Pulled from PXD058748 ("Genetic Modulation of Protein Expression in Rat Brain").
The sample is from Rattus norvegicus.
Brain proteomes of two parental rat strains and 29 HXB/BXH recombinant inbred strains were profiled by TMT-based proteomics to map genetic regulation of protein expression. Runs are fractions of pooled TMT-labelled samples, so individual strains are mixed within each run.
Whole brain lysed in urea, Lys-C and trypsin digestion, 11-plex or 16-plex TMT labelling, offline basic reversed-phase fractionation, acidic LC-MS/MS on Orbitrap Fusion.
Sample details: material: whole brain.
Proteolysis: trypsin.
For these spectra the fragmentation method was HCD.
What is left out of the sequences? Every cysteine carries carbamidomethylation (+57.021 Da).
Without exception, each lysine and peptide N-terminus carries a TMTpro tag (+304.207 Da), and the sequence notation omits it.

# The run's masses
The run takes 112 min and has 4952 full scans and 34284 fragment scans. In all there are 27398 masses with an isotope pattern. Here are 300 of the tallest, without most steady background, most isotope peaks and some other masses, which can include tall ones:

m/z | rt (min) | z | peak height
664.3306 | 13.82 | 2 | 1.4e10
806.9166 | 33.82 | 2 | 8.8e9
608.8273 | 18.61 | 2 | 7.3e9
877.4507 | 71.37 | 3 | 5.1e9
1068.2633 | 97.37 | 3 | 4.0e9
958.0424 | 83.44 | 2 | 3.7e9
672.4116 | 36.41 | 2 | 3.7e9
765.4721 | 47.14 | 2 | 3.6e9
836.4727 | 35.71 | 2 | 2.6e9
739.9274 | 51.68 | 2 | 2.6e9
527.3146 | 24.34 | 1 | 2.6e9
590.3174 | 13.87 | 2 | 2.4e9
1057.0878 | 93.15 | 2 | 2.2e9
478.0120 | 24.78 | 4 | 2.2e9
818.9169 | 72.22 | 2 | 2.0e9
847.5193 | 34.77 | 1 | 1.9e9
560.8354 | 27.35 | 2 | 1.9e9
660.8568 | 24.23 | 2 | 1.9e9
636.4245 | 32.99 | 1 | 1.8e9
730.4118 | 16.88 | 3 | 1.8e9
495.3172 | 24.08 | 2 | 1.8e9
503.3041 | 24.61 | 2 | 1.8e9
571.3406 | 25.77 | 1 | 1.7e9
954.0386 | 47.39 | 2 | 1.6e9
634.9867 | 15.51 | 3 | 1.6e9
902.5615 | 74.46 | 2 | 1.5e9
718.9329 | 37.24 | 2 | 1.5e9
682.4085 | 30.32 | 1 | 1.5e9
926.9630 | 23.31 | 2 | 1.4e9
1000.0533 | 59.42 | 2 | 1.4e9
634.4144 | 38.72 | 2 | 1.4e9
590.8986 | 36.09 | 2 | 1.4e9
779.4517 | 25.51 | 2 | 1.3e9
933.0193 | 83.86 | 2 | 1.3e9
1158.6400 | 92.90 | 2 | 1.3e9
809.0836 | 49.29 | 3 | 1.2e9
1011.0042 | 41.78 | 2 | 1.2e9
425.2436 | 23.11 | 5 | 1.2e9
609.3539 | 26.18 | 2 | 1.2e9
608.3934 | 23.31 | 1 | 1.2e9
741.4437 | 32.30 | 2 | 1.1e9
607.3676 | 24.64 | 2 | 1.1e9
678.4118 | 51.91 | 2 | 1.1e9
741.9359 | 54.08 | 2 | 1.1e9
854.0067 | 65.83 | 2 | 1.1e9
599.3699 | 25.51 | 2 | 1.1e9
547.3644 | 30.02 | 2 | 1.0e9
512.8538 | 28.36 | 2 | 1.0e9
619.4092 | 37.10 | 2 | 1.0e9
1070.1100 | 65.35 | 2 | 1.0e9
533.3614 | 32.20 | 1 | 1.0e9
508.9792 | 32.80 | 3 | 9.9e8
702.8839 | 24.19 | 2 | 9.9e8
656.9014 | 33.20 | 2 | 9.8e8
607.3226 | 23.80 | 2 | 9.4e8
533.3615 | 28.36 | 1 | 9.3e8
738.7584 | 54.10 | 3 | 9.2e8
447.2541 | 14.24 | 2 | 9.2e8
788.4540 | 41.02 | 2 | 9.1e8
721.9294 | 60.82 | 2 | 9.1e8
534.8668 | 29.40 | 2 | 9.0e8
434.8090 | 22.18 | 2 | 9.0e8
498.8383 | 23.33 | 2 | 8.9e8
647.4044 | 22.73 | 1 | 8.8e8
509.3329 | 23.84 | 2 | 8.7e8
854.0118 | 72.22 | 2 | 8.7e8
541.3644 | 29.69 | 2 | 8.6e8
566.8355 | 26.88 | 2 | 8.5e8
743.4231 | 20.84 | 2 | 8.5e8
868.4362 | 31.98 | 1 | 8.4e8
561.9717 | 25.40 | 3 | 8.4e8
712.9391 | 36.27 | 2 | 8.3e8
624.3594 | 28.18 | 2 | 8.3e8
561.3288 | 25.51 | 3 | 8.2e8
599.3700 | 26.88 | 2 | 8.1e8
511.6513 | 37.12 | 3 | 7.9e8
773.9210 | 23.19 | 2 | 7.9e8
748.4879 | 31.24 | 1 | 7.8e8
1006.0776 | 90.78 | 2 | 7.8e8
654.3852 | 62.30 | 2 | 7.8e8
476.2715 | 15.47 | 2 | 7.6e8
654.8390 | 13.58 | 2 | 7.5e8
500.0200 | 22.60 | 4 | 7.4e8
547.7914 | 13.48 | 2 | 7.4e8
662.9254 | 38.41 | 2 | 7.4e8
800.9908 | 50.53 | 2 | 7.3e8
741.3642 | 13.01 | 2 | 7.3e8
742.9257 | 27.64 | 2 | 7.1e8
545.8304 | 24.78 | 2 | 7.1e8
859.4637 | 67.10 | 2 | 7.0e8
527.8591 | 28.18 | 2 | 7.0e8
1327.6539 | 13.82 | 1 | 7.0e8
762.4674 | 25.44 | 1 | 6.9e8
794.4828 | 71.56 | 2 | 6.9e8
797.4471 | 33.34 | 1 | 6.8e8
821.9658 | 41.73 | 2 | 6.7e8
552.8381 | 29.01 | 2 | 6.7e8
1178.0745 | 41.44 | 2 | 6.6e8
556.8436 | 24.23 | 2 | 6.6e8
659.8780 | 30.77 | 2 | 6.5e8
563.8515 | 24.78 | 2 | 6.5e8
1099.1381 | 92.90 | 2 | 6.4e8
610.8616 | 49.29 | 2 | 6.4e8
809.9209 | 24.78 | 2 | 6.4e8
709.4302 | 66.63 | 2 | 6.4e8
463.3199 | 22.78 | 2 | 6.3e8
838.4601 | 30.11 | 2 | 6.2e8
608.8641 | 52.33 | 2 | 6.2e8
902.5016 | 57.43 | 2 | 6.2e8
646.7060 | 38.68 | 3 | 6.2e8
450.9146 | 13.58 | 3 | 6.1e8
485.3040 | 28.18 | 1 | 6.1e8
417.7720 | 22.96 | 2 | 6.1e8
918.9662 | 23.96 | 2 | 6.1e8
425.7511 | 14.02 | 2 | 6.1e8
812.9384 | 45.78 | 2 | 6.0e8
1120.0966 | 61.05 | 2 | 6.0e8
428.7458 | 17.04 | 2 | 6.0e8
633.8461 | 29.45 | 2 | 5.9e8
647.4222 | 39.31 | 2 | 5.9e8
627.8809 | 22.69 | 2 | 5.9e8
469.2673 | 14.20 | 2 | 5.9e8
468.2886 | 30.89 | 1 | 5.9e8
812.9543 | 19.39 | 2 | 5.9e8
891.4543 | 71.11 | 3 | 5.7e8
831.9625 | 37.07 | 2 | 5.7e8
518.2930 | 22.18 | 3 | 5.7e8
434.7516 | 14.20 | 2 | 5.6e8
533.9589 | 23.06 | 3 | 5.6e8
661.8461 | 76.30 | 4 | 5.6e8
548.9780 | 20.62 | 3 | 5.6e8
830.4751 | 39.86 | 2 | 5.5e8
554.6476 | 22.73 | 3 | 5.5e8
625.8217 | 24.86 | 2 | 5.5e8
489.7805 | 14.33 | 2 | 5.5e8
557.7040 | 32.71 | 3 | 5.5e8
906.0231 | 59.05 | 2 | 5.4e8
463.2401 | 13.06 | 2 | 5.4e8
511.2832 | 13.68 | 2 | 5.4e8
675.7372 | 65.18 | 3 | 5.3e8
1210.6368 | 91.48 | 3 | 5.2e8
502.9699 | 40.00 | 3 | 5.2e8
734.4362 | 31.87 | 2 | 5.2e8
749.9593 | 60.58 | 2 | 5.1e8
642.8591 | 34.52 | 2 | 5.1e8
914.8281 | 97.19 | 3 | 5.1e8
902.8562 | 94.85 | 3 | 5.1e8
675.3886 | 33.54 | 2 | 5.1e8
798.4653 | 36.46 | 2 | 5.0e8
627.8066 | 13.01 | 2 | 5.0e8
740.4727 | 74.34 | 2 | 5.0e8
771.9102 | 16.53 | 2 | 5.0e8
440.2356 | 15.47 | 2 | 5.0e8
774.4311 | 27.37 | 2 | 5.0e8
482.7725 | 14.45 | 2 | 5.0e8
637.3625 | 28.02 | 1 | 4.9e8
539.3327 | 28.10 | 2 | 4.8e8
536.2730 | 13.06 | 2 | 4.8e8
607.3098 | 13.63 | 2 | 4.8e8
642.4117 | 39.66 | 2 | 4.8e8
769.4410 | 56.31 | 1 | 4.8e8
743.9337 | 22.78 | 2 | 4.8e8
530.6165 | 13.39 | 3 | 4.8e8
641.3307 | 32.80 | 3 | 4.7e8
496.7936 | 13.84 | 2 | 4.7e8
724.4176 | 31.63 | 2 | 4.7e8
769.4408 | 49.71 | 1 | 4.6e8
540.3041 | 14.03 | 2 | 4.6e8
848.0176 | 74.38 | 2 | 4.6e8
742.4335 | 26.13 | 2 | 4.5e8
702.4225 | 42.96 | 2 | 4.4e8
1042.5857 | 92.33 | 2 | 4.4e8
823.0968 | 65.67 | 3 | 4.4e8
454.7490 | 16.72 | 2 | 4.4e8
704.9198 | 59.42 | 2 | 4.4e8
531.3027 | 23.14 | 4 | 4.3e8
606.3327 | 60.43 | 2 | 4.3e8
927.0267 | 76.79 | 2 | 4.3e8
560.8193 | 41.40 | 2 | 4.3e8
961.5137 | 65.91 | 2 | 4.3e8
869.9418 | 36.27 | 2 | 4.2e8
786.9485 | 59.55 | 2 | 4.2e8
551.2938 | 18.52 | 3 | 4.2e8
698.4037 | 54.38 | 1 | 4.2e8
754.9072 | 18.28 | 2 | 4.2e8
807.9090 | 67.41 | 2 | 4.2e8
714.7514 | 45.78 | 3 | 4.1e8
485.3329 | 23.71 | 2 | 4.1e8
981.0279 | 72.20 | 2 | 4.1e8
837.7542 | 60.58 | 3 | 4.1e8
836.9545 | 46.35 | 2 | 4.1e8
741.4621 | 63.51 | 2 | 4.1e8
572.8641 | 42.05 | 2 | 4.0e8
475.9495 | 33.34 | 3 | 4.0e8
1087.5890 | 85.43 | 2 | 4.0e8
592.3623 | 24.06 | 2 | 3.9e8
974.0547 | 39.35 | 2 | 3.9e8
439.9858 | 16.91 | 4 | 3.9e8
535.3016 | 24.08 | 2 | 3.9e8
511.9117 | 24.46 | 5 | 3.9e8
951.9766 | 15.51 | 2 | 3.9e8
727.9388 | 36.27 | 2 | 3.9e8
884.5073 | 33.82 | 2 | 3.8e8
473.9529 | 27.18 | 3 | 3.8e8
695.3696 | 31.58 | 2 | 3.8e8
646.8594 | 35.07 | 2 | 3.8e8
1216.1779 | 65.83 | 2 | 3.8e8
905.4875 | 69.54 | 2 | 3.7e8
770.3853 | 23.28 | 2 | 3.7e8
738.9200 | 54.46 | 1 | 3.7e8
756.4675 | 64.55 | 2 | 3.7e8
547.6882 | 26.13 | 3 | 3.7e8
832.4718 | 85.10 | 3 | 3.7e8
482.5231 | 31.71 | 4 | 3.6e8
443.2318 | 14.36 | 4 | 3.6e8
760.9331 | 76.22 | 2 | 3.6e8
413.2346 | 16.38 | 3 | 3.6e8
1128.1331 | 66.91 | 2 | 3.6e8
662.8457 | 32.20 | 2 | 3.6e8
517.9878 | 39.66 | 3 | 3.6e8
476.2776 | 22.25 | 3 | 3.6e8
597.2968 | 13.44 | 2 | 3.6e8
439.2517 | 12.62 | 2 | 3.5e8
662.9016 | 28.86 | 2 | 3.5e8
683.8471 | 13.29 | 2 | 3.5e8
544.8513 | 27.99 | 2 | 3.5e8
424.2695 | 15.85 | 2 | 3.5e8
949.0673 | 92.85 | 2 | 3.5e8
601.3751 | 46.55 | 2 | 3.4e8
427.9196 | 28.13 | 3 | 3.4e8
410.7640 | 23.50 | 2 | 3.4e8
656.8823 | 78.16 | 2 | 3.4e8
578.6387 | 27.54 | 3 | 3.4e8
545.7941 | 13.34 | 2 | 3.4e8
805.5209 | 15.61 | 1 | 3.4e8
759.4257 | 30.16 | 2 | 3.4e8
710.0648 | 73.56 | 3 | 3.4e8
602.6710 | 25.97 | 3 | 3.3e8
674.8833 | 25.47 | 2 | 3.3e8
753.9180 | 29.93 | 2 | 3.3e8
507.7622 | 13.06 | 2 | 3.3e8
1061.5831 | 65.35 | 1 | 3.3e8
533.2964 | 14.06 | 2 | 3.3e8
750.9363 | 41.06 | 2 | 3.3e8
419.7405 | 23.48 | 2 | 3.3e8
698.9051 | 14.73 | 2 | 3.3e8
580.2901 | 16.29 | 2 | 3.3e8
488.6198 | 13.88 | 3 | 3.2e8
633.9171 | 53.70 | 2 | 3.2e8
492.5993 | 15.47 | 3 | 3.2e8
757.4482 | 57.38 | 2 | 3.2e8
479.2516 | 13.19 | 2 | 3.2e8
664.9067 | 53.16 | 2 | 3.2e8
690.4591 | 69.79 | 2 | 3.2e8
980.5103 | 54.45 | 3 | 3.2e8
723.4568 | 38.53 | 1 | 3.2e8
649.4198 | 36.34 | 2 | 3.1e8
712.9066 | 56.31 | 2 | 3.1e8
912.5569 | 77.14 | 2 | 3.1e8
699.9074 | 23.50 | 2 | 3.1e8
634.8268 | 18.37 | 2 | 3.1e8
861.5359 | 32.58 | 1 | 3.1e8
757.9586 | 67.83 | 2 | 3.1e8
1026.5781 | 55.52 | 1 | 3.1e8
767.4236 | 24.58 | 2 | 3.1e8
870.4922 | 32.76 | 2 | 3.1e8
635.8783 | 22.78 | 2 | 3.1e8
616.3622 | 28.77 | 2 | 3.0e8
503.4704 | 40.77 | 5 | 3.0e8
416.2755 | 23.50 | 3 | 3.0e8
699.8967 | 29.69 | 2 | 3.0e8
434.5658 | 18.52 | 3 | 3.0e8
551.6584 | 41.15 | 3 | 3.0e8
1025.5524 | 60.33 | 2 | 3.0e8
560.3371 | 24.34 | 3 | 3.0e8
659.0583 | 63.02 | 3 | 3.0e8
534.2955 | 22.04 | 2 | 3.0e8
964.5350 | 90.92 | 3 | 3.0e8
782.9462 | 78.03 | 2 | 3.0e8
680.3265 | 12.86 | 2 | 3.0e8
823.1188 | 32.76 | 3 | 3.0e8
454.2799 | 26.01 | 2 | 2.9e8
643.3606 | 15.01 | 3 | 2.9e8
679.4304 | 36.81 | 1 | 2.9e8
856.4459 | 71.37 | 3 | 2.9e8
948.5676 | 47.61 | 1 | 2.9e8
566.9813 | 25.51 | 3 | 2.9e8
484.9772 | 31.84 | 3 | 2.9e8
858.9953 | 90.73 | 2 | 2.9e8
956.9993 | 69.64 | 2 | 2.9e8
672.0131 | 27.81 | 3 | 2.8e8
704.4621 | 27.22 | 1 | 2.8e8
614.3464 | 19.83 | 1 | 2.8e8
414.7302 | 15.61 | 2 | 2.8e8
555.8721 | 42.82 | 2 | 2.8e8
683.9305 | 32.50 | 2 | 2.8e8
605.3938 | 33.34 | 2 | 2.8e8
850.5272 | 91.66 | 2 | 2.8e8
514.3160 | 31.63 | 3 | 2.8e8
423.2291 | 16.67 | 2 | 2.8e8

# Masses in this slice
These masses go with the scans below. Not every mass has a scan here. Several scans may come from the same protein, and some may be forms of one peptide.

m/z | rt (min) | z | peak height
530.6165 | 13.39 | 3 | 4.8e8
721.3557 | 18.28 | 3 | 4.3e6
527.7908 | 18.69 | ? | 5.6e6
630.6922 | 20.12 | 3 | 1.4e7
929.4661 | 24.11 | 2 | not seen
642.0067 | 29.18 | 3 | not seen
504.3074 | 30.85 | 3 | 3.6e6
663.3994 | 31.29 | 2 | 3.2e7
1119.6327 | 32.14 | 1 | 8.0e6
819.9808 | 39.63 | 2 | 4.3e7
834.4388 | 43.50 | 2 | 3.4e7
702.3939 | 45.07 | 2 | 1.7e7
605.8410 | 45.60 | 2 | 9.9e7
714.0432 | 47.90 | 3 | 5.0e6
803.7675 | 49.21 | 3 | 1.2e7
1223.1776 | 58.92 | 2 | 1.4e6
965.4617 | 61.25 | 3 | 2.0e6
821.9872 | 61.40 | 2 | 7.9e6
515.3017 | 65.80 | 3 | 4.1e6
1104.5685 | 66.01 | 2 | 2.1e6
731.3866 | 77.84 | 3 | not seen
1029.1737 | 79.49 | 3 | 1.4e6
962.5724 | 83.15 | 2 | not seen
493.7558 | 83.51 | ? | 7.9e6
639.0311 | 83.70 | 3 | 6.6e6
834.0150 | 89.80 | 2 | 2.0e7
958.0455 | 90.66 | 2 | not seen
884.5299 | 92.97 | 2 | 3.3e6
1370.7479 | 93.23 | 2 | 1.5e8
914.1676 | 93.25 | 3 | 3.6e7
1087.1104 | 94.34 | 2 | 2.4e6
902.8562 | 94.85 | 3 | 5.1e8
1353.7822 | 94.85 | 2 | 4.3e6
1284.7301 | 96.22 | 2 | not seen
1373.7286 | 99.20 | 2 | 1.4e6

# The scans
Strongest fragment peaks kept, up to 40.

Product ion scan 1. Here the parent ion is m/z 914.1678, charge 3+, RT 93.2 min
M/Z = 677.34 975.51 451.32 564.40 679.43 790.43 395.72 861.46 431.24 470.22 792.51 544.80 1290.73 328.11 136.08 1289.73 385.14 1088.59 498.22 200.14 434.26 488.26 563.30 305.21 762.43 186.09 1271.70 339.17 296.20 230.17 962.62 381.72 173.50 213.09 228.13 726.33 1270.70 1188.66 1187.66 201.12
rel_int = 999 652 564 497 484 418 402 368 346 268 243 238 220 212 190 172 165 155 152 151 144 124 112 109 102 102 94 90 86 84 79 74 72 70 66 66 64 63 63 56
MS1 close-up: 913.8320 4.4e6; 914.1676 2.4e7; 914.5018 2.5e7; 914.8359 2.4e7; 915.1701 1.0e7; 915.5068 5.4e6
Peaks accounted for:
m/z 136.08: Y immonium
m/z 186.09: int. AN
m/z 200.14: int. NI-CO
m/z 201.12: int. VT
m/z 213.09: int. PD
m/z 228.13: int. NI
m/z 305.21: tag ion
m/z 328.11: int. PDD
m/z 385.14: int. PDDG
m/z 434.26: b1
m/z 451.32: y1
m/z 498.22: int. PDDGL
m/z 563.30: b2
m/z 564.40: y2
m/z 677.34: b3
m/z 679.43: y3
m/z 762.43: a4
m/z 790.43: b4
m/z 792.51: y4
m/z 861.46: b5
m/z 962.62: y6
m/z 975.51: b6
m/z 1088.59: b7
m/z 1187.66: b8
m/z 1188.66: b8 iso1
m/z 1270.70: b9-H2O
m/z 1271.70: b9-H2O iso1
m/z 1289.73: y9
m/z 1290.73: y9 iso1
Proposed sequence: EENIANIVTYPDDGLIDLK (confident, 99%)

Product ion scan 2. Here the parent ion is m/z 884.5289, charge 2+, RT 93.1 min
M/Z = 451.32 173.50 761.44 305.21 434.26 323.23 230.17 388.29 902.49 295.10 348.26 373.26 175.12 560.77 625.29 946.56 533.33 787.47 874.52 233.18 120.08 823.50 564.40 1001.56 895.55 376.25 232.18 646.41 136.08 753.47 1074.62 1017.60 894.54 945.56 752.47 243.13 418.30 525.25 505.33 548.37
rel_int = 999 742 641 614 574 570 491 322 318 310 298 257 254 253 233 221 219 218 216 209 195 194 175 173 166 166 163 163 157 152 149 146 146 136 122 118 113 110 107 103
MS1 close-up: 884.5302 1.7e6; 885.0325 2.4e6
Peaks accounted for:
m/z 305.21: tag ion
m/z 434.26: b1
m/z 451.32: y1
m/z 505.33: a2
m/z 533.33: b2
m/z 564.40: y2
m/z 646.41: b3
m/z 752.47: y4
m/z 761.44: b4
m/z 823.50: y5
m/z 874.52: b5
m/z 894.54: y6
m/z 895.55: y6 iso1
m/z 945.56: b6
Proposed sequence: EVLDIAAGMIK (confident, 99%)

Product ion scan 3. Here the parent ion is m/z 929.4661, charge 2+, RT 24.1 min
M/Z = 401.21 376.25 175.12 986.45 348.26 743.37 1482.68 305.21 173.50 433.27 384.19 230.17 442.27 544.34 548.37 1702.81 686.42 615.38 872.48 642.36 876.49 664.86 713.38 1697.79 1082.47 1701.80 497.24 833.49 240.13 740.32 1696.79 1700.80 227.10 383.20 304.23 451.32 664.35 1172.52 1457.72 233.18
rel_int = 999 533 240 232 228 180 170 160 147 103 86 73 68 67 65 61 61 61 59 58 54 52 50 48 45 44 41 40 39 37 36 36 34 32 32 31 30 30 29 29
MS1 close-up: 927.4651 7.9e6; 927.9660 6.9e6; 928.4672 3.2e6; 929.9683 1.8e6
Peaks accounted for:
m/z 175.12: y1
m/z 227.10: int. PE
m/z 240.13: int. PAA
m/z 305.21: tag ion
m/z 348.26: a1
m/z 376.25: b1
m/z 383.20: y3-H2O
m/z 384.19: y3-NH3
m/z 401.21: y3
m/z 497.24: int. PAAAAD
m/z 544.34: b3
m/z 615.38: b4
m/z 686.42: b5
m/z 743.37: y6
m/z 872.48: b7
m/z 986.45: y9
m/z 1172.52: y11
m/z 1457.72: b13
m/z 1482.68: y15
Proposed sequence: APAAAADAGDVQDPER (confident, 99%)

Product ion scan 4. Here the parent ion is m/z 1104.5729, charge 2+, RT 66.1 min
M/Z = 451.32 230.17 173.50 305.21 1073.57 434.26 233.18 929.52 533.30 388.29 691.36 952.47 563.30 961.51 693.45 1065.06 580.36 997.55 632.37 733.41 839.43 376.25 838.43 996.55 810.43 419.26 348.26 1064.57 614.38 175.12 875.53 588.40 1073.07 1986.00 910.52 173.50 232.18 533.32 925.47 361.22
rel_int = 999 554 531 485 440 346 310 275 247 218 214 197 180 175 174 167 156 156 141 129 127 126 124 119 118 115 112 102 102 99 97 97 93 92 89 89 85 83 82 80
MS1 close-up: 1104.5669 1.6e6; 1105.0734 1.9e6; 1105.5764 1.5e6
Peaks accounted for:
m/z 305.21: tag ion
m/z 434.26: b1
m/z 451.32: y1
m/z 563.30: b2
m/z 580.36: y2
m/z 691.36: b3
m/z 693.45: y3
m/z 810.43: a4
m/z 838.43: b4
m/z 839.43: b4 iso1
m/z 952.47: b5
m/z 996.55: y6
Proposed sequence: EEQFNM[Oxidation]LSSELEK (confident, 99%)

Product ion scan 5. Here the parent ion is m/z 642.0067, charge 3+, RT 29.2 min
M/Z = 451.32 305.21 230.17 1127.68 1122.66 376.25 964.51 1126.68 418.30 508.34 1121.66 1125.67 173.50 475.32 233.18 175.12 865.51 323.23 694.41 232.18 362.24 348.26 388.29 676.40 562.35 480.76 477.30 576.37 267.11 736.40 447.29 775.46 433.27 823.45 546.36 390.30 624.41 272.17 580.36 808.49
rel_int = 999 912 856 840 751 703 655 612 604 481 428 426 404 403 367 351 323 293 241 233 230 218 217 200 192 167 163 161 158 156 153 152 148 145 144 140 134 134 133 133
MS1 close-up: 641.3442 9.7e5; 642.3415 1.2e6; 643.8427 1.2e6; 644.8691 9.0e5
Peaks accounted for:
m/z 305.21: tag ion
m/z 362.24: b1
m/z 451.32: y1
m/z 475.32: b2
m/z 480.76: y5++
m/z 562.35: y2-H2O
m/z 576.37: b3
m/z 580.36: y2
m/z 676.40: y3-H2O
m/z 694.41: y3
m/z 736.40: b4
m/z 823.45: y4
m/z 964.51: b6
Proposed sequence: GITCLDHENEK (confident, 99%)

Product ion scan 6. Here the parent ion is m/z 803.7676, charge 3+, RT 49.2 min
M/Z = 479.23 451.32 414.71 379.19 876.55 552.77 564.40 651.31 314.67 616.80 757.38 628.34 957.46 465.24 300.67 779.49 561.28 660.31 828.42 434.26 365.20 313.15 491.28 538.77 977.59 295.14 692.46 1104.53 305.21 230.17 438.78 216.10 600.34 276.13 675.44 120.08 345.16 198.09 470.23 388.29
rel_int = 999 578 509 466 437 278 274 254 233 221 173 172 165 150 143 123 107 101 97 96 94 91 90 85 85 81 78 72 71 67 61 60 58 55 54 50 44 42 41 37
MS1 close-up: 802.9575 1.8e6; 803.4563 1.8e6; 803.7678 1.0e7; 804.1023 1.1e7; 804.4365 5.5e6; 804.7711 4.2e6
Peaks accounted for:
m/z 120.08: F immonium
m/z 198.09: int. QS-H2O
m/z 216.10: int. QS
m/z 276.13: int. FQ
m/z 295.14: int. PSQ-H2O
m/z 305.21: tag ion
m/z 313.15: int. PSQ
m/z 314.67: b3++
m/z 379.19: b4++
m/z 414.71: b5++
m/z 434.26: b1
m/z 438.78: y5++
m/z 451.32: y1
m/z 470.23: b6-H2O++
m/z 479.23: b6++
m/z 491.28: b2
m/z 552.77: b7++
m/z 564.40: y2
m/z 600.34: a3
m/z 616.80: b8++
m/z 628.34: b3
m/z 651.31: b9-H2O++
m/z 660.31: b9++
m/z 675.44: y3-NH3
m/z 692.46: y3
m/z 757.38: b4
m/z 779.49: y4
m/z 828.42: b5
m/z 876.55: y5
m/z 957.46: b6
m/z 977.59: y6
m/z 1104.53: b7
Proposed sequence: EGHEAEFQSLTPSQIK (confident, 99%)

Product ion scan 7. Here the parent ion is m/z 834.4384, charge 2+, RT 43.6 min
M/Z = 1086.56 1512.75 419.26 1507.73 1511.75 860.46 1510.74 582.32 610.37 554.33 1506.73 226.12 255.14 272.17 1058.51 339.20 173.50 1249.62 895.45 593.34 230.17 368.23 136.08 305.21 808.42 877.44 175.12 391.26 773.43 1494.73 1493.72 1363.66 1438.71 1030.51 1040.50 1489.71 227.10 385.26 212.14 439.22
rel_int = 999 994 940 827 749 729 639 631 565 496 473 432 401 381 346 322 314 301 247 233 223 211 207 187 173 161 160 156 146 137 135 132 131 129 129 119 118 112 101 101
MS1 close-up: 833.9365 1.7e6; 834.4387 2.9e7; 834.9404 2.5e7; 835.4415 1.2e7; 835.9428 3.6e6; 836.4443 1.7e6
Peaks accounted for:
m/z 136.08: Y immonium
m/z 175.12: y1
m/z 226.12: int. PQ
m/z 227.10: int. PE
m/z 255.14: y2-NH3
m/z 272.17: y2
m/z 305.21: tag ion
m/z 339.20: int. PQL
m/z 368.23: y3-NH3
m/z 385.26: y3
m/z 391.26: a1
m/z 419.26: b1
m/z 554.33: a2
m/z 582.32: b2
m/z 593.34: y5-NH3
m/z 610.37: y5
m/z 773.43: y6
m/z 808.42: b4
m/z 860.46: y7
m/z 877.44: b5-H2O
m/z 895.45: b5
m/z 1030.51: a6
m/z 1040.50: b6-H2O
m/z 1058.51: b6
m/z 1086.56: y9
m/z 1249.62: y10
Proposed sequence: NYPESYPQLPR (confident, 99%)

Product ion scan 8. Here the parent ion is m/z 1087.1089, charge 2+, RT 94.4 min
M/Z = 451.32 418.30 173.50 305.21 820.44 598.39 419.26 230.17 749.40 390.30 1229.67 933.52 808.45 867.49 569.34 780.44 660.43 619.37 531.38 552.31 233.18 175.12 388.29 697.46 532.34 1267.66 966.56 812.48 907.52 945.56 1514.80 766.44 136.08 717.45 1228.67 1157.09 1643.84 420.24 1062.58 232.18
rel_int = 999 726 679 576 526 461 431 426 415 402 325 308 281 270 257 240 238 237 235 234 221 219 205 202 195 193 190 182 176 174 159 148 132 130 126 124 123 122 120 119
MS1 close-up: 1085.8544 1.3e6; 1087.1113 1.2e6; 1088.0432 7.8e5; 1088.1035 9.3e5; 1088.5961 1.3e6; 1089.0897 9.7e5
Peaks accounted for:
m/z 136.08: Y immonium
m/z 175.12: y1
m/z 305.21: tag ion
m/z 390.30: a1
m/z 418.30: b1
m/z 531.38: b2
m/z 552.31: y5-NH3
m/z 569.34: y5
m/z 660.43: b3
m/z 717.45: b4
m/z 780.44: y7
m/z 945.56: b6
m/z 1228.67: y11
Proposed sequence: LLEGLDYLTAPNPPSIR (confident, 99%)

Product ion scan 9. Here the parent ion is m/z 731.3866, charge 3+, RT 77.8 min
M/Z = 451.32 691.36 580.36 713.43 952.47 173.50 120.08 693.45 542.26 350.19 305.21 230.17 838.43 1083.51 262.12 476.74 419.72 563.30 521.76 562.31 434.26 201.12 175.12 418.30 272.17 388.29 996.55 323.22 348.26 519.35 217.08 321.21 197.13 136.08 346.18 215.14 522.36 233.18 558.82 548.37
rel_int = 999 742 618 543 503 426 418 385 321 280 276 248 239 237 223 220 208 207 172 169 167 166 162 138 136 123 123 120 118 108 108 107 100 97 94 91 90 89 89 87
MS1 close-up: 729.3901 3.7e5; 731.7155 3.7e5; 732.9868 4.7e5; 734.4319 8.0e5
Compared with scan 4, the neutral mass is about 15.99 Da lighter. The peaks in common include that scan's b2, b3, b4, b5, y1, y2, y3 and y6.
Peaks accounted for:
m/z 120.08: F immonium
m/z 201.12: int. LS
m/z 217.08: int. SE
m/z 262.12: int. FN
m/z 305.21: tag ion
m/z 434.26: b1
m/z 451.32: y1
m/z 563.30: b2
m/z 580.36: y2
m/z 691.36: b3
m/z 693.45: y3
m/z 838.43: b4
m/z 952.47: b5
m/z 996.55: y6
m/z 1083.51: b6
Proposed sequence: EEQFNMLSSELEK (confident, 99%)

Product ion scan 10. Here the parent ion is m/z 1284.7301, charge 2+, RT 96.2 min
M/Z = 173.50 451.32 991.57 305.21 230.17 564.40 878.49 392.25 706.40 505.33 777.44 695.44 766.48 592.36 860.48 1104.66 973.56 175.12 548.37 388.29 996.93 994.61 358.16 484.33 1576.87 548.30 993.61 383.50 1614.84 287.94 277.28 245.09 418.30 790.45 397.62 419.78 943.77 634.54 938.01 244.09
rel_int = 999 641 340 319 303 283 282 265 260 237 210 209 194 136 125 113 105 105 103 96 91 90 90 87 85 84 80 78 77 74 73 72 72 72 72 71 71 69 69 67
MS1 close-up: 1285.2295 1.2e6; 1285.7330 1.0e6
Peaks accounted for:
m/z 244.09: int. NE
m/z 305.21: tag ion
m/z 358.16: int. EEV
m/z 392.25: b1
m/z 451.32: y1
m/z 505.33: b2
m/z 564.40: y2
m/z 592.36: b3
m/z 695.44: y3
m/z 706.40: b4
m/z 766.48: y4
m/z 777.44: b5
m/z 860.48: b6-H2O
m/z 878.49: b6
m/z 973.56: b7-H2O
m/z 991.57: b7
m/z 993.61: y6
m/z 994.61: y6 iso1
m/z 1104.66: b8
Proposed sequence: SLSNATIINEEVLNAMLK (confident, 99%)

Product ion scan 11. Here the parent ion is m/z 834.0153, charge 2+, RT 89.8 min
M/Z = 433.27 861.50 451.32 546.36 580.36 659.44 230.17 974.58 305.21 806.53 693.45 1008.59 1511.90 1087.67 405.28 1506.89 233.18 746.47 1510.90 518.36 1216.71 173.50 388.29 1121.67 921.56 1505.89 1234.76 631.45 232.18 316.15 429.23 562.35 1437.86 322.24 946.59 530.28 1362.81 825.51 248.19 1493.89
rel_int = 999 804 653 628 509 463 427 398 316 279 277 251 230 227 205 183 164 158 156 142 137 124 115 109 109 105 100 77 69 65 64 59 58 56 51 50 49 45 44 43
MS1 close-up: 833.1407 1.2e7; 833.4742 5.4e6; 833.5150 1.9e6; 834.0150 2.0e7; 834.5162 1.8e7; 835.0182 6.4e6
Peaks accounted for:
m/z 305.21: tag ion
m/z 316.15: int. LSD
m/z 405.28: a1
m/z 429.23: int. LLSD
m/z 433.27: b1
m/z 451.32: y1
m/z 518.36: a2
m/z 546.36: b2
m/z 562.35: y2-H2O
m/z 580.36: y2
m/z 631.45: a3
m/z 659.44: b3
m/z 693.45: y3
m/z 746.47: b4
m/z 806.53: y4
m/z 825.51: parent-NH3++
m/z 861.50: b5
m/z 921.56: y5
m/z 946.59: a6
m/z 974.58: b6
m/z 1008.59: y6
m/z 1087.67: b7
m/z 1121.67: y7
m/z 1216.71: b8
m/z 1234.76: y8
Proposed sequence: QLLSDLIEK (confident, 99%)

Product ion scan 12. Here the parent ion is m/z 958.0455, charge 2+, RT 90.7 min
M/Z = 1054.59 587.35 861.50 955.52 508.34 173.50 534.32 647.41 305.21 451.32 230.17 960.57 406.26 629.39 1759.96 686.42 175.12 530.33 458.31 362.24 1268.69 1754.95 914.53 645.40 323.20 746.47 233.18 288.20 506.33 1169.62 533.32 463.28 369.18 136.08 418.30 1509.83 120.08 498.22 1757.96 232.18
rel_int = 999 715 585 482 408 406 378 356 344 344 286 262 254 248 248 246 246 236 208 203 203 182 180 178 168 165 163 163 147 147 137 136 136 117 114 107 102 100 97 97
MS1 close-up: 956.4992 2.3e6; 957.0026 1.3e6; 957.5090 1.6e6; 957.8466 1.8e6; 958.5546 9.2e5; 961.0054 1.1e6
Peaks accounted for:
m/z 175.12: y1
m/z 305.21: tag ion
m/z 369.18: int. PVGD
m/z 406.26: b1
m/z 458.31: y4
m/z 463.28: b2
m/z 498.22: int. PVGDE
m/z 506.33: a3
m/z 534.32: b3
m/z 587.35: y5
m/z 629.39: b4-H2O
m/z 647.41: b4
m/z 746.47: b5
m/z 861.50: b6
m/z 955.52: y9
m/z 960.57: b7
m/z 1054.59: y10
m/z 1169.62: y11
m/z 1268.69: y12
m/z 1509.83: y15
Proposed sequence: TGAIVDVPVGDELLGR (confident, 99%)

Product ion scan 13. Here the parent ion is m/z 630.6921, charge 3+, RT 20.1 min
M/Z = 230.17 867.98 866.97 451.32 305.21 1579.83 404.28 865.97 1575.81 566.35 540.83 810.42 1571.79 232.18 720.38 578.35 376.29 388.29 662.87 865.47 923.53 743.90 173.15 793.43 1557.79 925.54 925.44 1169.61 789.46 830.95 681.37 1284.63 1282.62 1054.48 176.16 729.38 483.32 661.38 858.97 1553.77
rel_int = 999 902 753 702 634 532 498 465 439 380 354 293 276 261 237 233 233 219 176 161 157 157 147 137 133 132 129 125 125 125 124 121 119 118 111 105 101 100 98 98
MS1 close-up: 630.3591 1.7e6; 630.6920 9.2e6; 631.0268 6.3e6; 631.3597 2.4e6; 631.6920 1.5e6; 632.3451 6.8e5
Peaks accounted for:
m/z 305.21: tag ion
m/z 376.29: a1
m/z 404.28: b1
m/z 451.32: y1
m/z 483.32: b3++
m/z 540.83: b4++
m/z 566.35: y2
m/z 662.87: b6++
m/z 681.37: y3
m/z 720.38: b7++
m/z 743.90: y7++
m/z 810.42: y4
m/z 925.44: y5
m/z 1054.48: y6
Proposed sequence: VKEDEDDK (confident, 99%)

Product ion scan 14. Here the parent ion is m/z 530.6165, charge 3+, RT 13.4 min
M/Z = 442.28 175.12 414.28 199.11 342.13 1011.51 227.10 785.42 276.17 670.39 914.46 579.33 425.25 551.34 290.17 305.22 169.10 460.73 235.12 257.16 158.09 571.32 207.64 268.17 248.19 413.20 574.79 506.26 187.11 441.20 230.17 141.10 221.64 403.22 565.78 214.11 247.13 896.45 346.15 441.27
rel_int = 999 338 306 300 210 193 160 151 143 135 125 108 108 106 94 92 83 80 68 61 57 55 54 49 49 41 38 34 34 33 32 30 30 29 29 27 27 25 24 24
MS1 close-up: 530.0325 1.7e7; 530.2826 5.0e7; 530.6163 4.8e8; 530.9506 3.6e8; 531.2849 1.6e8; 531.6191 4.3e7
Peaks accounted for:
m/z 141.10: int. PA-CO
m/z 158.09: y1-NH3
m/z 169.10: int. PA
m/z 175.12: y1
m/z 199.11: int. PE-CO
m/z 221.64: b1++
m/z 227.10: int. PE
m/z 235.12: int. HP
m/z 257.16: y2-NH3
m/z 268.17: int. PAV
m/z 290.17: b2++
m/z 305.22: tag ion
m/z 342.13: int. PED
m/z 403.22: b4++
m/z 414.28: a1
m/z 425.25: y4-NH3
m/z 441.20: int. PEDV
m/z 442.28: b1
m/z 460.73: b5++
m/z 506.26: y9++
m/z 551.34: a2
m/z 565.78: b7-H2O++
m/z 571.32: y5
m/z 574.79: b7++
m/z 579.33: b2
m/z 670.39: y6
m/z 785.42: y7
m/z 896.45: y8-H2O
m/z 914.46: y8
m/z 1011.51: y9
Proposed sequence: HHPEDVEPAVR (confident, 99%)

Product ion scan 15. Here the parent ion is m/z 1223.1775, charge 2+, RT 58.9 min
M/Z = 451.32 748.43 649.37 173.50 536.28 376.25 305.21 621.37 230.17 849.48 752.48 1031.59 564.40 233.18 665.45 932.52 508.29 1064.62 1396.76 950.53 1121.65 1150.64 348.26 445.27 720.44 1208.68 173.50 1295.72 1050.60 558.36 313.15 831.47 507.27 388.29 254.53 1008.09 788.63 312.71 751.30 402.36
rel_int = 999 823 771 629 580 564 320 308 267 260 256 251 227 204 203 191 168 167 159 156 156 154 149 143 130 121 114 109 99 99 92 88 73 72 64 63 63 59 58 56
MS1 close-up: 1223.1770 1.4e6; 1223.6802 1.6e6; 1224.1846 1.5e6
Peaks accounted for:
m/z 305.21: tag ion
m/z 313.15: int. PSQ
m/z 348.26: a1
m/z 376.25: b1
m/z 451.32: y1
m/z 508.29: a2
m/z 536.28: b2
m/z 564.40: y2
m/z 621.37: a3
m/z 649.37: b3
m/z 665.45: y3
m/z 720.44: a4
m/z 748.43: b4
m/z 752.48: y4
m/z 831.47: b5-H2O
m/z 849.48: b5
m/z 932.52: b6-H2O
m/z 950.53: b6
m/z 1031.59: b7-H2O
m/z 1064.62: y7
m/z 1121.65: y8
m/z 1150.64: b8
m/z 1208.68: y9
m/z 1295.72: y10
m/z 1396.76: y11
Proposed sequence: ACLVTTVTSSGPSQSTIK (confident, 99%)

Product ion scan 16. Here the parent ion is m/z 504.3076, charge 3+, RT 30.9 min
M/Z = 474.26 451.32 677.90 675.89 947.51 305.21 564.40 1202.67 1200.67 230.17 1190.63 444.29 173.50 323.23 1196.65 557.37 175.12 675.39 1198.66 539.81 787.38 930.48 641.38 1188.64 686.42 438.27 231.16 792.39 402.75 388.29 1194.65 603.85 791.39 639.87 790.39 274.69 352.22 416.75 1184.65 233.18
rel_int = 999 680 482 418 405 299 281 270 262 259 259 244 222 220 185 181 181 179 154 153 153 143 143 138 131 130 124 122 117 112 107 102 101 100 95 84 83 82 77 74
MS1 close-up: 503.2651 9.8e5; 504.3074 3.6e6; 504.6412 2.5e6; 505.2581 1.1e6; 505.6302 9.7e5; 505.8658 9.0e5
Peaks accounted for:
m/z 231.16: b1++
m/z 305.21: tag ion
m/z 352.22: b3++
m/z 416.75: b4++
m/z 451.32: y1
m/z 474.26: b5++
m/z 557.37: b2-NH3
m/z 564.40: y2
m/z 686.42: b3-NH3
m/z 930.48: b5-NH3
m/z 947.51: b5
Proposed sequence: RLEEDLK (possible, 50%); alternatively RLEEDIK (possible, 50%)

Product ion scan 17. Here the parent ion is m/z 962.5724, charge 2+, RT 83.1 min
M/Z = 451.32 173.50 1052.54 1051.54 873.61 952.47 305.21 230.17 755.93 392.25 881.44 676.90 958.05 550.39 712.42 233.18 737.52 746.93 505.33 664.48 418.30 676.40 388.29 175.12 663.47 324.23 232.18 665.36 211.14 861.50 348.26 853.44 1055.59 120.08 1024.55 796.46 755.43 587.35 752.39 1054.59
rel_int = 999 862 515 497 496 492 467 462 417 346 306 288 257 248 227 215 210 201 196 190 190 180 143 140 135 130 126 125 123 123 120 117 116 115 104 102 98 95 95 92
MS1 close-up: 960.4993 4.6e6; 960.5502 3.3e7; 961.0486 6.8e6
Peaks accounted for:
m/z 305.21: tag ion
m/z 324.23: int. PLL
m/z 392.25: b1
m/z 451.32: y1
m/z 505.33: b2
m/z 550.39: y2
m/z 663.47: y3
m/z 665.36: b3
m/z 752.39: b4
m/z 853.44: a5
m/z 873.61: y5
m/z 881.44: b5
m/z 952.47: b6
m/z 1051.54: b7
m/z 1052.54: b7 iso1
Proposed sequence: SLCSEAVPLLVK (confident, 99%)

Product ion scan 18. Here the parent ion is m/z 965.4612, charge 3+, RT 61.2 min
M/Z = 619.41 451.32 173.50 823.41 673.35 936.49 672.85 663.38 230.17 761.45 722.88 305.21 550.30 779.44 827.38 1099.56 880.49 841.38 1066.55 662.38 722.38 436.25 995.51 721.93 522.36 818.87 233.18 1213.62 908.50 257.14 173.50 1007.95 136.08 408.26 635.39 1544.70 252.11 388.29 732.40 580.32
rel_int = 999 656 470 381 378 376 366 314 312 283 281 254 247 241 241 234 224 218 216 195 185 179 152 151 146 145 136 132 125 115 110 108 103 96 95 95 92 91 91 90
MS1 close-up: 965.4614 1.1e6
Peaks accounted for:
m/z 136.08: Y immonium
m/z 252.11: int. GGH
m/z 305.21: tag ion
m/z 408.26: a1
m/z 436.25: b1
m/z 451.32: y1
m/z 522.36: y2
m/z 550.30: b2
m/z 619.41: y3
m/z 635.39: a3
m/z 663.38: b3
m/z 779.44: y4
m/z 823.41: b4
m/z 841.38: b12++
m/z 880.49: y5
m/z 908.50: a5
m/z 936.49: b5
m/z 995.51: y6
m/z 1007.95: b15++
m/z 1066.55: y7
m/z 1099.56: b6
m/z 1213.62: y8
m/z 1544.70: b11
Proposed sequence: MNLCLYCGNGGHFADTCPAK (confident, 99%)

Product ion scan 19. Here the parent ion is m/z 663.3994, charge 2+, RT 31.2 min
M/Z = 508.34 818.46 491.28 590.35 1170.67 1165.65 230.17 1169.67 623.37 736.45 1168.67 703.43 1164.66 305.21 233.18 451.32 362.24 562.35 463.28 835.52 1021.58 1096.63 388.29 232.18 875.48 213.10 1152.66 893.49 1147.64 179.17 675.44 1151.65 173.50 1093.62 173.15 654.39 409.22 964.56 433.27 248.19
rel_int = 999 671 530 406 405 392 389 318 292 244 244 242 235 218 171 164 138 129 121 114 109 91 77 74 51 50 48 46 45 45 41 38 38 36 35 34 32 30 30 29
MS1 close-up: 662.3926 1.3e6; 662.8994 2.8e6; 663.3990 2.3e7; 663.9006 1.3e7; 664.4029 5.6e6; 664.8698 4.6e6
Peaks accounted for:
m/z 305.21: tag ion
m/z 362.24: b1
m/z 451.32: y1
m/z 463.28: a2
m/z 491.28: b2
m/z 508.34: y2
m/z 562.35: a3
m/z 590.35: b3
m/z 623.37: y3
m/z 654.39: parent-H2O++
m/z 675.44: a4
m/z 703.43: b4
m/z 736.45: y4
m/z 818.46: b5
m/z 835.52: y5
m/z 875.48: b6
m/z 964.56: y6
Proposed sequence: GEVLDGK (confident, 99%)

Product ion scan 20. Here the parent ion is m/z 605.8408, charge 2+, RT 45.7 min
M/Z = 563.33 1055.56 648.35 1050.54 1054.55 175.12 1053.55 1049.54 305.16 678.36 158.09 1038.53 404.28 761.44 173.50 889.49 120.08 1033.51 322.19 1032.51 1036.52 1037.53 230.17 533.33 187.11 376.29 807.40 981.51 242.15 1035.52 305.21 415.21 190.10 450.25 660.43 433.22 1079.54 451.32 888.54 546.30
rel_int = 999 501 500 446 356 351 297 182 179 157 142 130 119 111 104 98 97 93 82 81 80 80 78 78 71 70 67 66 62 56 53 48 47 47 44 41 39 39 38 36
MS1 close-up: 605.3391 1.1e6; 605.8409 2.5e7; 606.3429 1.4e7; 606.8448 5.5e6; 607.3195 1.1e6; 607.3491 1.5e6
Peaks accounted for:
m/z 120.08: F immonium
m/z 158.09: y1-NH3
m/z 175.12: y1
m/z 242.15: int. LQ
m/z 305.16: y2-NH3
m/z 305.21: tag ion
m/z 322.19: y2
m/z 376.29: a1
m/z 404.28: b1
m/z 433.22: y3-NH3
m/z 450.25: y3
m/z 533.33: b2
m/z 546.30: y4-NH3
m/z 563.33: y4
m/z 648.35: b3
m/z 678.36: y5
m/z 761.44: b4
m/z 807.40: y6
m/z 889.49: b5
Proposed sequence: VEDLQFR (confident, 99%)

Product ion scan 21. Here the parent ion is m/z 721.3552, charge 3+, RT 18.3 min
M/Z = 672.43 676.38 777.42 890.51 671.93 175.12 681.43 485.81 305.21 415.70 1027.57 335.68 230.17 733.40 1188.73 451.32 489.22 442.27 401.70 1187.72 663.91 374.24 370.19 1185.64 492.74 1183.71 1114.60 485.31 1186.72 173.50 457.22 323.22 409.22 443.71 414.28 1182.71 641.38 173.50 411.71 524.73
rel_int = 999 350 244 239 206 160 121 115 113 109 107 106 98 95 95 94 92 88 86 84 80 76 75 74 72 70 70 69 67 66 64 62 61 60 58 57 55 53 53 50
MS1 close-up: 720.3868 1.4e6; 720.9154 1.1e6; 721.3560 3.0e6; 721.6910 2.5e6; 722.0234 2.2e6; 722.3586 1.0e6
Peaks accounted for:
m/z 175.12: y1
m/z 305.21: tag ion
m/z 335.68: b3++
m/z 409.22: y3
m/z 414.28: a1
m/z 415.70: b4++
m/z 442.27: b1
m/z 489.22: b5++
m/z 524.73: b6++
m/z 676.38: y6
m/z 777.42: y7
m/z 890.51: y8
m/z 1027.57: y9
m/z 1114.60: y10
m/z 1185.64: y11
Proposed sequence: HNNCM[Oxidation]ASHLTPAVYAR (confident, 99%)

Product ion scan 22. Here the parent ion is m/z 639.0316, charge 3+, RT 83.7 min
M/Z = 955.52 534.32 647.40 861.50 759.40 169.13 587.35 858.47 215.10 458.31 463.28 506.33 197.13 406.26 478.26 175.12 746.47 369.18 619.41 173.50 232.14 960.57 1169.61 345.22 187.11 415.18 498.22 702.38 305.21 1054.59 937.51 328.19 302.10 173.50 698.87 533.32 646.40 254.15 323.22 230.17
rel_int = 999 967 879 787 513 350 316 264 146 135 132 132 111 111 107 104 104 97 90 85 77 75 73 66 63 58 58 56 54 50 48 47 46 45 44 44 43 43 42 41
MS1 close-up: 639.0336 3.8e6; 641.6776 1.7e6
The same neutral mass as scan 12, in a different charge state, but 7 min earlier. The peaks in common include scan 12's b6, b7, y1, y4, y5, y9, y10 and y11.
Peaks accounted for:
m/z 169.13: int. VP-CO
m/z 175.12: y1
m/z 187.11: int. VD-CO
m/z 197.13: int. VP
m/z 215.10: int. VD
m/z 232.14: y2
m/z 254.15: int. PVG
m/z 302.10: int. GDE
m/z 305.21: tag ion
m/z 328.19: int. IVD
m/z 345.22: y3
m/z 369.18: int. PVGD
m/z 406.26: b1
m/z 415.18: int. GDEL
m/z 458.31: y4
m/z 463.28: b2
m/z 478.26: y9++
m/z 498.22: int. PVGDE
m/z 506.33: a3
m/z 534.32: b3
m/z 587.35: y5
m/z 619.41: a4
m/z 647.40: b4
m/z 702.38: y6
m/z 746.47: b5
m/z 759.40: y7
m/z 858.47: y8
m/z 861.50: b6
m/z 937.51: y9-H2O
m/z 955.52: y9
m/z 960.57: b7
m/z 1054.59: y10
m/z 1169.61: y11
Proposed sequence: TGAIVDVPVGDELLGR (confident, 99%)

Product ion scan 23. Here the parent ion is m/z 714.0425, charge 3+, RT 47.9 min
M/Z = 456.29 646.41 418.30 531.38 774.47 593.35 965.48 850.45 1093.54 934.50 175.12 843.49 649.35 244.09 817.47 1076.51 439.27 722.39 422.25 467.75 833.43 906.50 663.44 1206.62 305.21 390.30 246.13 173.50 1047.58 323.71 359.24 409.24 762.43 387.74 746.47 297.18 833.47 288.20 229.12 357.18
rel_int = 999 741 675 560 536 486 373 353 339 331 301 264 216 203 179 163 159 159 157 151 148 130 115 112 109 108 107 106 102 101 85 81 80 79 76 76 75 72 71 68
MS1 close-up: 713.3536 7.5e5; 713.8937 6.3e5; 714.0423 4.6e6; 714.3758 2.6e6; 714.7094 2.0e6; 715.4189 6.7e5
Peaks accounted for:
m/z 175.12: y1
m/z 229.12: int. LD
m/z 244.09: int. DQ
m/z 288.20: y2
m/z 297.18: y5++
m/z 305.21: tag ion
m/z 357.18: int. LDQ
m/z 359.24: y3
m/z 390.30: a1
m/z 418.30: b1
m/z 439.27: y4-NH3
m/z 456.29: y4
m/z 531.38: b2
m/z 593.35: y5
m/z 646.41: b3
m/z 722.39: y6
m/z 746.47: a4
m/z 774.47: b4
m/z 833.43: y7-NH3
m/z 850.45: y7
m/z 906.50: a5
m/z 934.50: b5
m/z 965.48: y8
m/z 1047.58: b6
m/z 1076.51: y9-NH3
m/z 1093.54: y9
m/z 1206.62: y10
Proposed sequence: LLDQCIQDQEHPAIR (confident, 99%)

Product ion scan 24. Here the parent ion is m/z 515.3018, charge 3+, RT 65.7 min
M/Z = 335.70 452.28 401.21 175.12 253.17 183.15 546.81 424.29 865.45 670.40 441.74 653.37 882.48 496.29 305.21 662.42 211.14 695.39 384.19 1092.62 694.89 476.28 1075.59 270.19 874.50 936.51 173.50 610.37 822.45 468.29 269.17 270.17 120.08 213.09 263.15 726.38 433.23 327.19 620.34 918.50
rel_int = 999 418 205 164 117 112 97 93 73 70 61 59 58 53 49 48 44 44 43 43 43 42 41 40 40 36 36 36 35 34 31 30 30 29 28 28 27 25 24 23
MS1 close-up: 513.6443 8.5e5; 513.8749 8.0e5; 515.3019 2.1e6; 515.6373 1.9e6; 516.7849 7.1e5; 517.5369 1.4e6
Peaks accounted for:
m/z 120.08: F immonium
m/z 175.12: y1
m/z 183.15: int. PI-CO
m/z 211.14: int. PI
m/z 213.09: int. PD
m/z 270.19: int. LR
m/z 305.21: tag ion
m/z 327.19: y5-NH3++
m/z 335.70: y5++
m/z 384.19: y3-NH3
m/z 401.21: y3
m/z 424.29: a1
m/z 433.23: y7-NH3++
m/z 441.74: y7++
m/z 452.28: b1
m/z 496.29: int. LRPE
m/z 546.81: y9++
m/z 653.37: y5-NH3
m/z 662.42: b3
m/z 670.40: y5
m/z 865.45: y7-NH3
m/z 874.50: b5
m/z 882.48: y7
m/z 1075.59: y9-NH3
m/z 1092.62: y9
Proposed sequence: FPIPDLRPER (confident, 99%)

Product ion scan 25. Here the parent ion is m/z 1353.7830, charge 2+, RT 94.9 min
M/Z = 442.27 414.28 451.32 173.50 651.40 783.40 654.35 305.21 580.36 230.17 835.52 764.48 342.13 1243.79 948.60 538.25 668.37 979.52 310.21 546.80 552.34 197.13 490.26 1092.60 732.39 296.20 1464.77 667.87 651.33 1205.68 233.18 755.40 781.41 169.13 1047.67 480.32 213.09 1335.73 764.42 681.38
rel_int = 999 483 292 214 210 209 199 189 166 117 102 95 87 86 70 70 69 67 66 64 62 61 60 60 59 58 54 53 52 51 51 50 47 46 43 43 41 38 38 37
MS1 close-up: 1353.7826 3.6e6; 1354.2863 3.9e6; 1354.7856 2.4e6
Peaks accounted for:
m/z 169.13: int. PV-CO
m/z 197.13: int. PV
m/z 213.09: int. PD
m/z 296.20: int. PVV
m/z 305.21: tag ion
m/z 310.21: int. PVL
m/z 342.13: int. PDE
m/z 414.28: a1
m/z 442.27: b1
m/z 451.32: y1
m/z 480.32: int. PVVLA
m/z 538.25: int. PDEPV
m/z 552.34: int. PVLLE
m/z 580.36: y2
m/z 651.33: int. PDEPVL
m/z 651.40: y3
m/z 654.35: b3
m/z 667.87: b9++
m/z 668.37: b9++ iso1
m/z 681.38: int. PVLLEE
m/z 732.39: b10++
m/z 755.40: a4
m/z 764.48: y4
m/z 783.40: b4
m/z 835.52: y5
m/z 948.60: y6
m/z 979.52: b6
m/z 1047.67: y7
m/z 1092.60: b7
m/z 1205.68: b8
m/z 1243.79: y9
Proposed sequence: HPDEPVLLEEPVVLALAEK (confident, 99%)

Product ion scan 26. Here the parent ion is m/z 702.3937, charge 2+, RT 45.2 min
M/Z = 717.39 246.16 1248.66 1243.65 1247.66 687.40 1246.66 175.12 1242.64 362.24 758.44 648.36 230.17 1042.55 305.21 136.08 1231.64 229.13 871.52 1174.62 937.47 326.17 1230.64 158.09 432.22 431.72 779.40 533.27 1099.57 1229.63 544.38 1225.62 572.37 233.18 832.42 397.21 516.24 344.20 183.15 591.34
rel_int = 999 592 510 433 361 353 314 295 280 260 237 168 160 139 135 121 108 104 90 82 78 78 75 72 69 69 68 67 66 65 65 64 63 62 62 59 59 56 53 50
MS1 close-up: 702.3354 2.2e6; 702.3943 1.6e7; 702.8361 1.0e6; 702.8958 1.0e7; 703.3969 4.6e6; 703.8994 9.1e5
Peaks accounted for:
m/z 158.09: y1-NH3
m/z 175.12: y1
m/z 229.13: y2-NH3
m/z 246.16: y2
m/z 305.21: tag ion
m/z 326.17: int. PID
m/z 362.24: b1
m/z 397.21: int. PIDA
m/z 432.22: y4
m/z 516.24: y5-NH3
m/z 533.27: y5
m/z 544.38: a3
m/z 572.37: b3
m/z 687.40: b4
m/z 717.39: y7
m/z 758.44: b5
m/z 832.42: y8
m/z 871.52: b6
m/z 1042.55: y10
Proposed sequence: GPIDAITGEAR (confident, 99%)

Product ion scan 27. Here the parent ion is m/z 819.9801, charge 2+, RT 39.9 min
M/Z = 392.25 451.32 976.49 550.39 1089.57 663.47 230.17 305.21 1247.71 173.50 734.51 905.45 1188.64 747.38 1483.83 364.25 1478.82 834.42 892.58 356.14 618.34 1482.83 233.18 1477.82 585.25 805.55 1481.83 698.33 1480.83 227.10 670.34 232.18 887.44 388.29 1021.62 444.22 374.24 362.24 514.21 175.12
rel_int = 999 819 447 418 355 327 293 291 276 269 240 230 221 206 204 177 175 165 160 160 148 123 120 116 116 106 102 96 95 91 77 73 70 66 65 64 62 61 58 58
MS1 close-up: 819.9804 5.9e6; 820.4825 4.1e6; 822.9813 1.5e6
Peaks accounted for:
m/z 227.10: int. PE
m/z 305.21: tag ion
m/z 356.14: int. PEE
m/z 364.25: a1
m/z 392.25: b1
m/z 451.32: y1
m/z 514.21: int. PEESA
m/z 550.39: y2
m/z 585.25: int. PEESAA
m/z 618.34: b3
m/z 663.47: y3
m/z 734.51: y4
m/z 747.38: b4
m/z 805.55: y5
m/z 834.42: b5
m/z 887.44: b6-H2O
m/z 892.58: y6
m/z 905.45: b6
m/z 976.49: b7
m/z 1021.62: y7
m/z 1089.57: b8
m/z 1188.64: b9
m/z 1247.71: y9
Proposed sequence: SPEESAALVK (confident, 99%)

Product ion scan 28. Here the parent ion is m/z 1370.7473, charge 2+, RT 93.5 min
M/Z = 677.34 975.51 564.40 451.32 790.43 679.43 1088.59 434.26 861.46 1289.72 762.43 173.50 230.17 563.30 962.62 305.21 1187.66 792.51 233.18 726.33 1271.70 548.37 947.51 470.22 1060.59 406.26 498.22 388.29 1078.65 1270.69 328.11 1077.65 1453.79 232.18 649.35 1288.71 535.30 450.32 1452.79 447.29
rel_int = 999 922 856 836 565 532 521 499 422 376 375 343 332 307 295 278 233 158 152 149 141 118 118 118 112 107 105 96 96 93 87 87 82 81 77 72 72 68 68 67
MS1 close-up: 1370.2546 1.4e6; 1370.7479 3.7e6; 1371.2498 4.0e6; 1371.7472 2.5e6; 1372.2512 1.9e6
Same neutral mass as scan 1, in a different charge state and at about the same time. The peaks in common include that scan's b7, b8, y1, y2, y3, y4, y6 and y9.
Peaks accounted for:
m/z 305.21: tag ion
m/z 328.11: int. PDD
m/z 406.26: a1
m/z 434.26: b1
m/z 451.32: y1
m/z 498.22: int. PDDGL
m/z 535.30: a2
m/z 563.30: b2
m/z 564.40: y2
m/z 649.35: a3
m/z 677.34: b3
m/z 679.43: y3
m/z 762.43: a4
m/z 790.43: b4
m/z 792.51: y4
m/z 861.46: b5
m/z 947.51: a6
m/z 962.62: y6
m/z 975.51: b6
m/z 1060.59: a7
m/z 1077.65: y7
m/z 1078.65: y7 iso1
m/z 1088.59: b7
m/z 1187.66: b8
m/z 1270.69: b9-H2O
m/z 1271.70: b9-H2O iso1
m/z 1288.71: b9
m/z 1289.72: y9
m/z 1452.79: y10
m/z 1453.79: y10 iso1
Proposed sequence: EENIANIVTYPDDGLIDLK (confident, 99%)

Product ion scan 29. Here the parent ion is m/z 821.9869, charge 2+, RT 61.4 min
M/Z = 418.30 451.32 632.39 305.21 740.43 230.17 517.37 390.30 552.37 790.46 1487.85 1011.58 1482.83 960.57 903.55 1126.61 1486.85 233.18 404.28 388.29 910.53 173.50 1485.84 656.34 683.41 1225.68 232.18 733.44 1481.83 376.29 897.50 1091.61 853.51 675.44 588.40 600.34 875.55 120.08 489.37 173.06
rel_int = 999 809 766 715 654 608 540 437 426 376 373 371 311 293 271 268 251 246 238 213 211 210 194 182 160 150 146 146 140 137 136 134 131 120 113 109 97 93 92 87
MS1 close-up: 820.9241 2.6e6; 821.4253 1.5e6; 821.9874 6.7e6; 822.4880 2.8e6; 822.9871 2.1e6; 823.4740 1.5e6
Peaks accounted for:
m/z 120.08: F immonium
m/z 305.21: tag ion
m/z 376.29: a1
m/z 404.28: b1
m/z 451.32: y1
m/z 489.37: a2
m/z 517.37: b2
m/z 588.40: b3
m/z 675.44: b4
m/z 897.50: y5
m/z 1126.61: y8
Proposed sequence: VLASAPDFSK (confident, 99%)

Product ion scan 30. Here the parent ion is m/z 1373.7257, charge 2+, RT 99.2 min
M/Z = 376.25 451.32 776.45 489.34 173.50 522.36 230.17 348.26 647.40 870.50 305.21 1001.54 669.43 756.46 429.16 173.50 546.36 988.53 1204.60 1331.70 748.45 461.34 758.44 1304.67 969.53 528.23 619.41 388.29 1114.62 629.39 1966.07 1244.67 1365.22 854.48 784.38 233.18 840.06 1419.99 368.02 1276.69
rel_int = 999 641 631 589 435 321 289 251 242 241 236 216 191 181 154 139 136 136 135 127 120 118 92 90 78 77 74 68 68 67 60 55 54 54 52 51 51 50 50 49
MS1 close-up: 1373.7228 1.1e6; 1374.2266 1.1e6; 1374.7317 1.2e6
Peaks accounted for:
m/z 305.21: tag ion
m/z 348.26: a1
m/z 376.25: b1
m/z 429.16: int. PDTD
m/z 451.32: y1
m/z 461.34: a2
m/z 489.34: b2
m/z 522.36: y2
m/z 528.23: int. PDTDV
m/z 546.36: b3
m/z 619.41: a4
m/z 629.39: b4-H2O
m/z 647.40: b4
m/z 669.43: y3
m/z 748.45: a5
m/z 756.46: y4
m/z 758.44: b5-H2O
m/z 776.45: b5
m/z 870.50: y5
m/z 988.53: b7
m/z 1001.54: y6
m/z 1114.62: y7
m/z 1204.60: b9
m/z 1365.22: parent-NH3++
Proposed sequence: AIGTEPDTDVLSEIMNSFAK (confident, 99%)

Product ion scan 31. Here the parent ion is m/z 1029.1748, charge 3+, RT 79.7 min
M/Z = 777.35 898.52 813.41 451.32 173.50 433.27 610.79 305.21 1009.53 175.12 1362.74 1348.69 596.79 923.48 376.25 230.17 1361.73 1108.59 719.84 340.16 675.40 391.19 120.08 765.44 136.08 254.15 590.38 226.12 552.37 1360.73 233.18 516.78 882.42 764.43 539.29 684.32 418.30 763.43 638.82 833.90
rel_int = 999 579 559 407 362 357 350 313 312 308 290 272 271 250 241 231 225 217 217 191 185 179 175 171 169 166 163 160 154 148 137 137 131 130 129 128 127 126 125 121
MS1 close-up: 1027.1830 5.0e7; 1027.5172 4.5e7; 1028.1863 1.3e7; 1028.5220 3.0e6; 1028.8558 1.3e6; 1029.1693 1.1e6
Peaks accounted for:
m/z 120.08: F immonium
m/z 175.12: y1
m/z 305.21: tag ion
m/z 340.16: int. PQN
m/z 391.19: y3
m/z 610.79: b7++
m/z 684.32: b8++
m/z 719.84: b9++
m/z 777.35: b10++
m/z 813.41: y7
m/z 833.90: b11++
m/z 923.48: b5
m/z 1009.53: y9
m/z 1348.69: y12
Proposed sequence: FQVEDHCFADLAPQNPVPPLDTDR (probable, 85%)

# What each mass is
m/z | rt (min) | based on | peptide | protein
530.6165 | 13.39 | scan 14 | HHPEDVEPAVR | Akr1a1
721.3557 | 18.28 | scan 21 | HNNCM[Oxidation]ASHLTPAVYAR | Ckmt1
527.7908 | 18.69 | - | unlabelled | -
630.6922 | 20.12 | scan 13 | VKEDEDDK | Hsp90b1
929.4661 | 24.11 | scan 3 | APAAAADAGDVQDPER | C19h1orf198
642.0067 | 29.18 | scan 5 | GITCLDHENEK | Mid2
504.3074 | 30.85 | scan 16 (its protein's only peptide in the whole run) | RLEEDLK (I or L uncertain) | Trim17 (or a close relative) (rests on one peptide)
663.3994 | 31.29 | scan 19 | GEVLDGK | Rundc3a
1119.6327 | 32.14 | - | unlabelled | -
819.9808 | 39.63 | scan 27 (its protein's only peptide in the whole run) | SPEESAALVK | Rabggta (rests on one peptide)
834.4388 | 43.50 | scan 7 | NYPESYPQLPR | Scai
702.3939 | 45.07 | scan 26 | GPIDAITGEAR | Plxna4
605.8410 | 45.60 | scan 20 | VEDLQFR | Clip1 (or a close relative)
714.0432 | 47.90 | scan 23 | LLDQCIQDQEHPAIR | Ranbp6
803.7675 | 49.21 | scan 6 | EGHEAEFQSLTPSQIK | C19h1orf198
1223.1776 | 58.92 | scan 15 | ACLVTTVTSSGPSQSTIK | Wdr11
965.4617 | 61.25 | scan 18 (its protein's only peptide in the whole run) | MNLCLYCGNGGHFADTCPAK | Peg10 (rests on one peptide)
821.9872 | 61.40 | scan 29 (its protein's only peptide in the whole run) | VLASAPDFSK | Cntn6 (rests on one peptide)
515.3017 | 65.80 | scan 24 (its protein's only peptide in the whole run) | FPIPDLRPER | Atg2a (rests on one peptide)
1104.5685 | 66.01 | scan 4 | EEQFNM[Oxidation]LSSELEK | Clip1
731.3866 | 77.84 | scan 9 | EEQFNMLSSELEK | Clip1
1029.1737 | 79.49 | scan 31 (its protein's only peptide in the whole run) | FQVEDHCFADLAPQNPVPPLDTDR | Pold2 (rests on one peptide)
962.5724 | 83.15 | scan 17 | SLCSEAVPLLVK | Ranbp6
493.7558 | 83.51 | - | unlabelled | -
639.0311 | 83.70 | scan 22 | TGAIVDVPVGDELLGR | Atp5f1a
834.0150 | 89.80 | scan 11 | QLLSDLIEK | a variant or close relative of Plxna4
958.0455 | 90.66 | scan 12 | TGAIVDVPVGDELLGR | Atp5f1a
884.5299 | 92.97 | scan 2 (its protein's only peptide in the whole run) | EVLDIAAGMIK | Metap1 (rests on one peptide)
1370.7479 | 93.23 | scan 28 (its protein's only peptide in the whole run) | EENIANIVTYPDDGLIDLK | Atp1b3 (rests on one peptide)
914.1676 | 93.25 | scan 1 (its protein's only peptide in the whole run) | EENIANIVTYPDDGLIDLK | Atp1b3 (rests on one peptide)
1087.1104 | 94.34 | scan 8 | LLEGLDYLTAPNPPSIR | Mid2
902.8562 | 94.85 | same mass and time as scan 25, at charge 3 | HPDEPVLLEEPVVLALAEK | Akr1a1
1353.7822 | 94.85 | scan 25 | HPDEPVLLEEPVVLALAEK | Akr1a1
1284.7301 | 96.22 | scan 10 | SLSNATIINEEVLNAMLK | Srp54
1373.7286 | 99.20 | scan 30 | AIGTEPDTDVLSEIMNSFAK | Ranbp6

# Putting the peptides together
- Scans 3 and 6: 2 peptides of Similar to human chromosome 1 open reading frame 198 (C19h1orf198, D3ZY47). These scans cover residues 79-94 and 201-216 of its 324 residues.
- Scans 4, 9 and 20: 2 peptides of CAP-Gly domain-containing linker protein 1 (Clip1, Q9JK25). These scans cover residues 437-443 and 758-770 of its 1320 residues. 1 of the peptides could also come from a close relative.
- Scans 5 and 8: 2 peptides of RING-type E3 ubiquitin transferase (Mid2, A0A0G2JWJ3). These scans cover residues 192-202 and 392-408 of its 735 residues.
- Scans 11 and 26: 2 peptides of Plexin-A4 (Plxna4, D3ZES7) or of its close relatives.
- Scans 14 and 25: 2 peptides of Aldo-keto reductase family 1 member A1 (Akr1a1, P51635). These scans cover residues 86-96 and 222-240 of its 325 residues.
- Scans 17, 23 and 30: 3 peptides of Ran-binding protein 6 (Ranbp6, D4A634). These scans cover residues 184-198, 764-783 and 950-961 of its 1105 residues.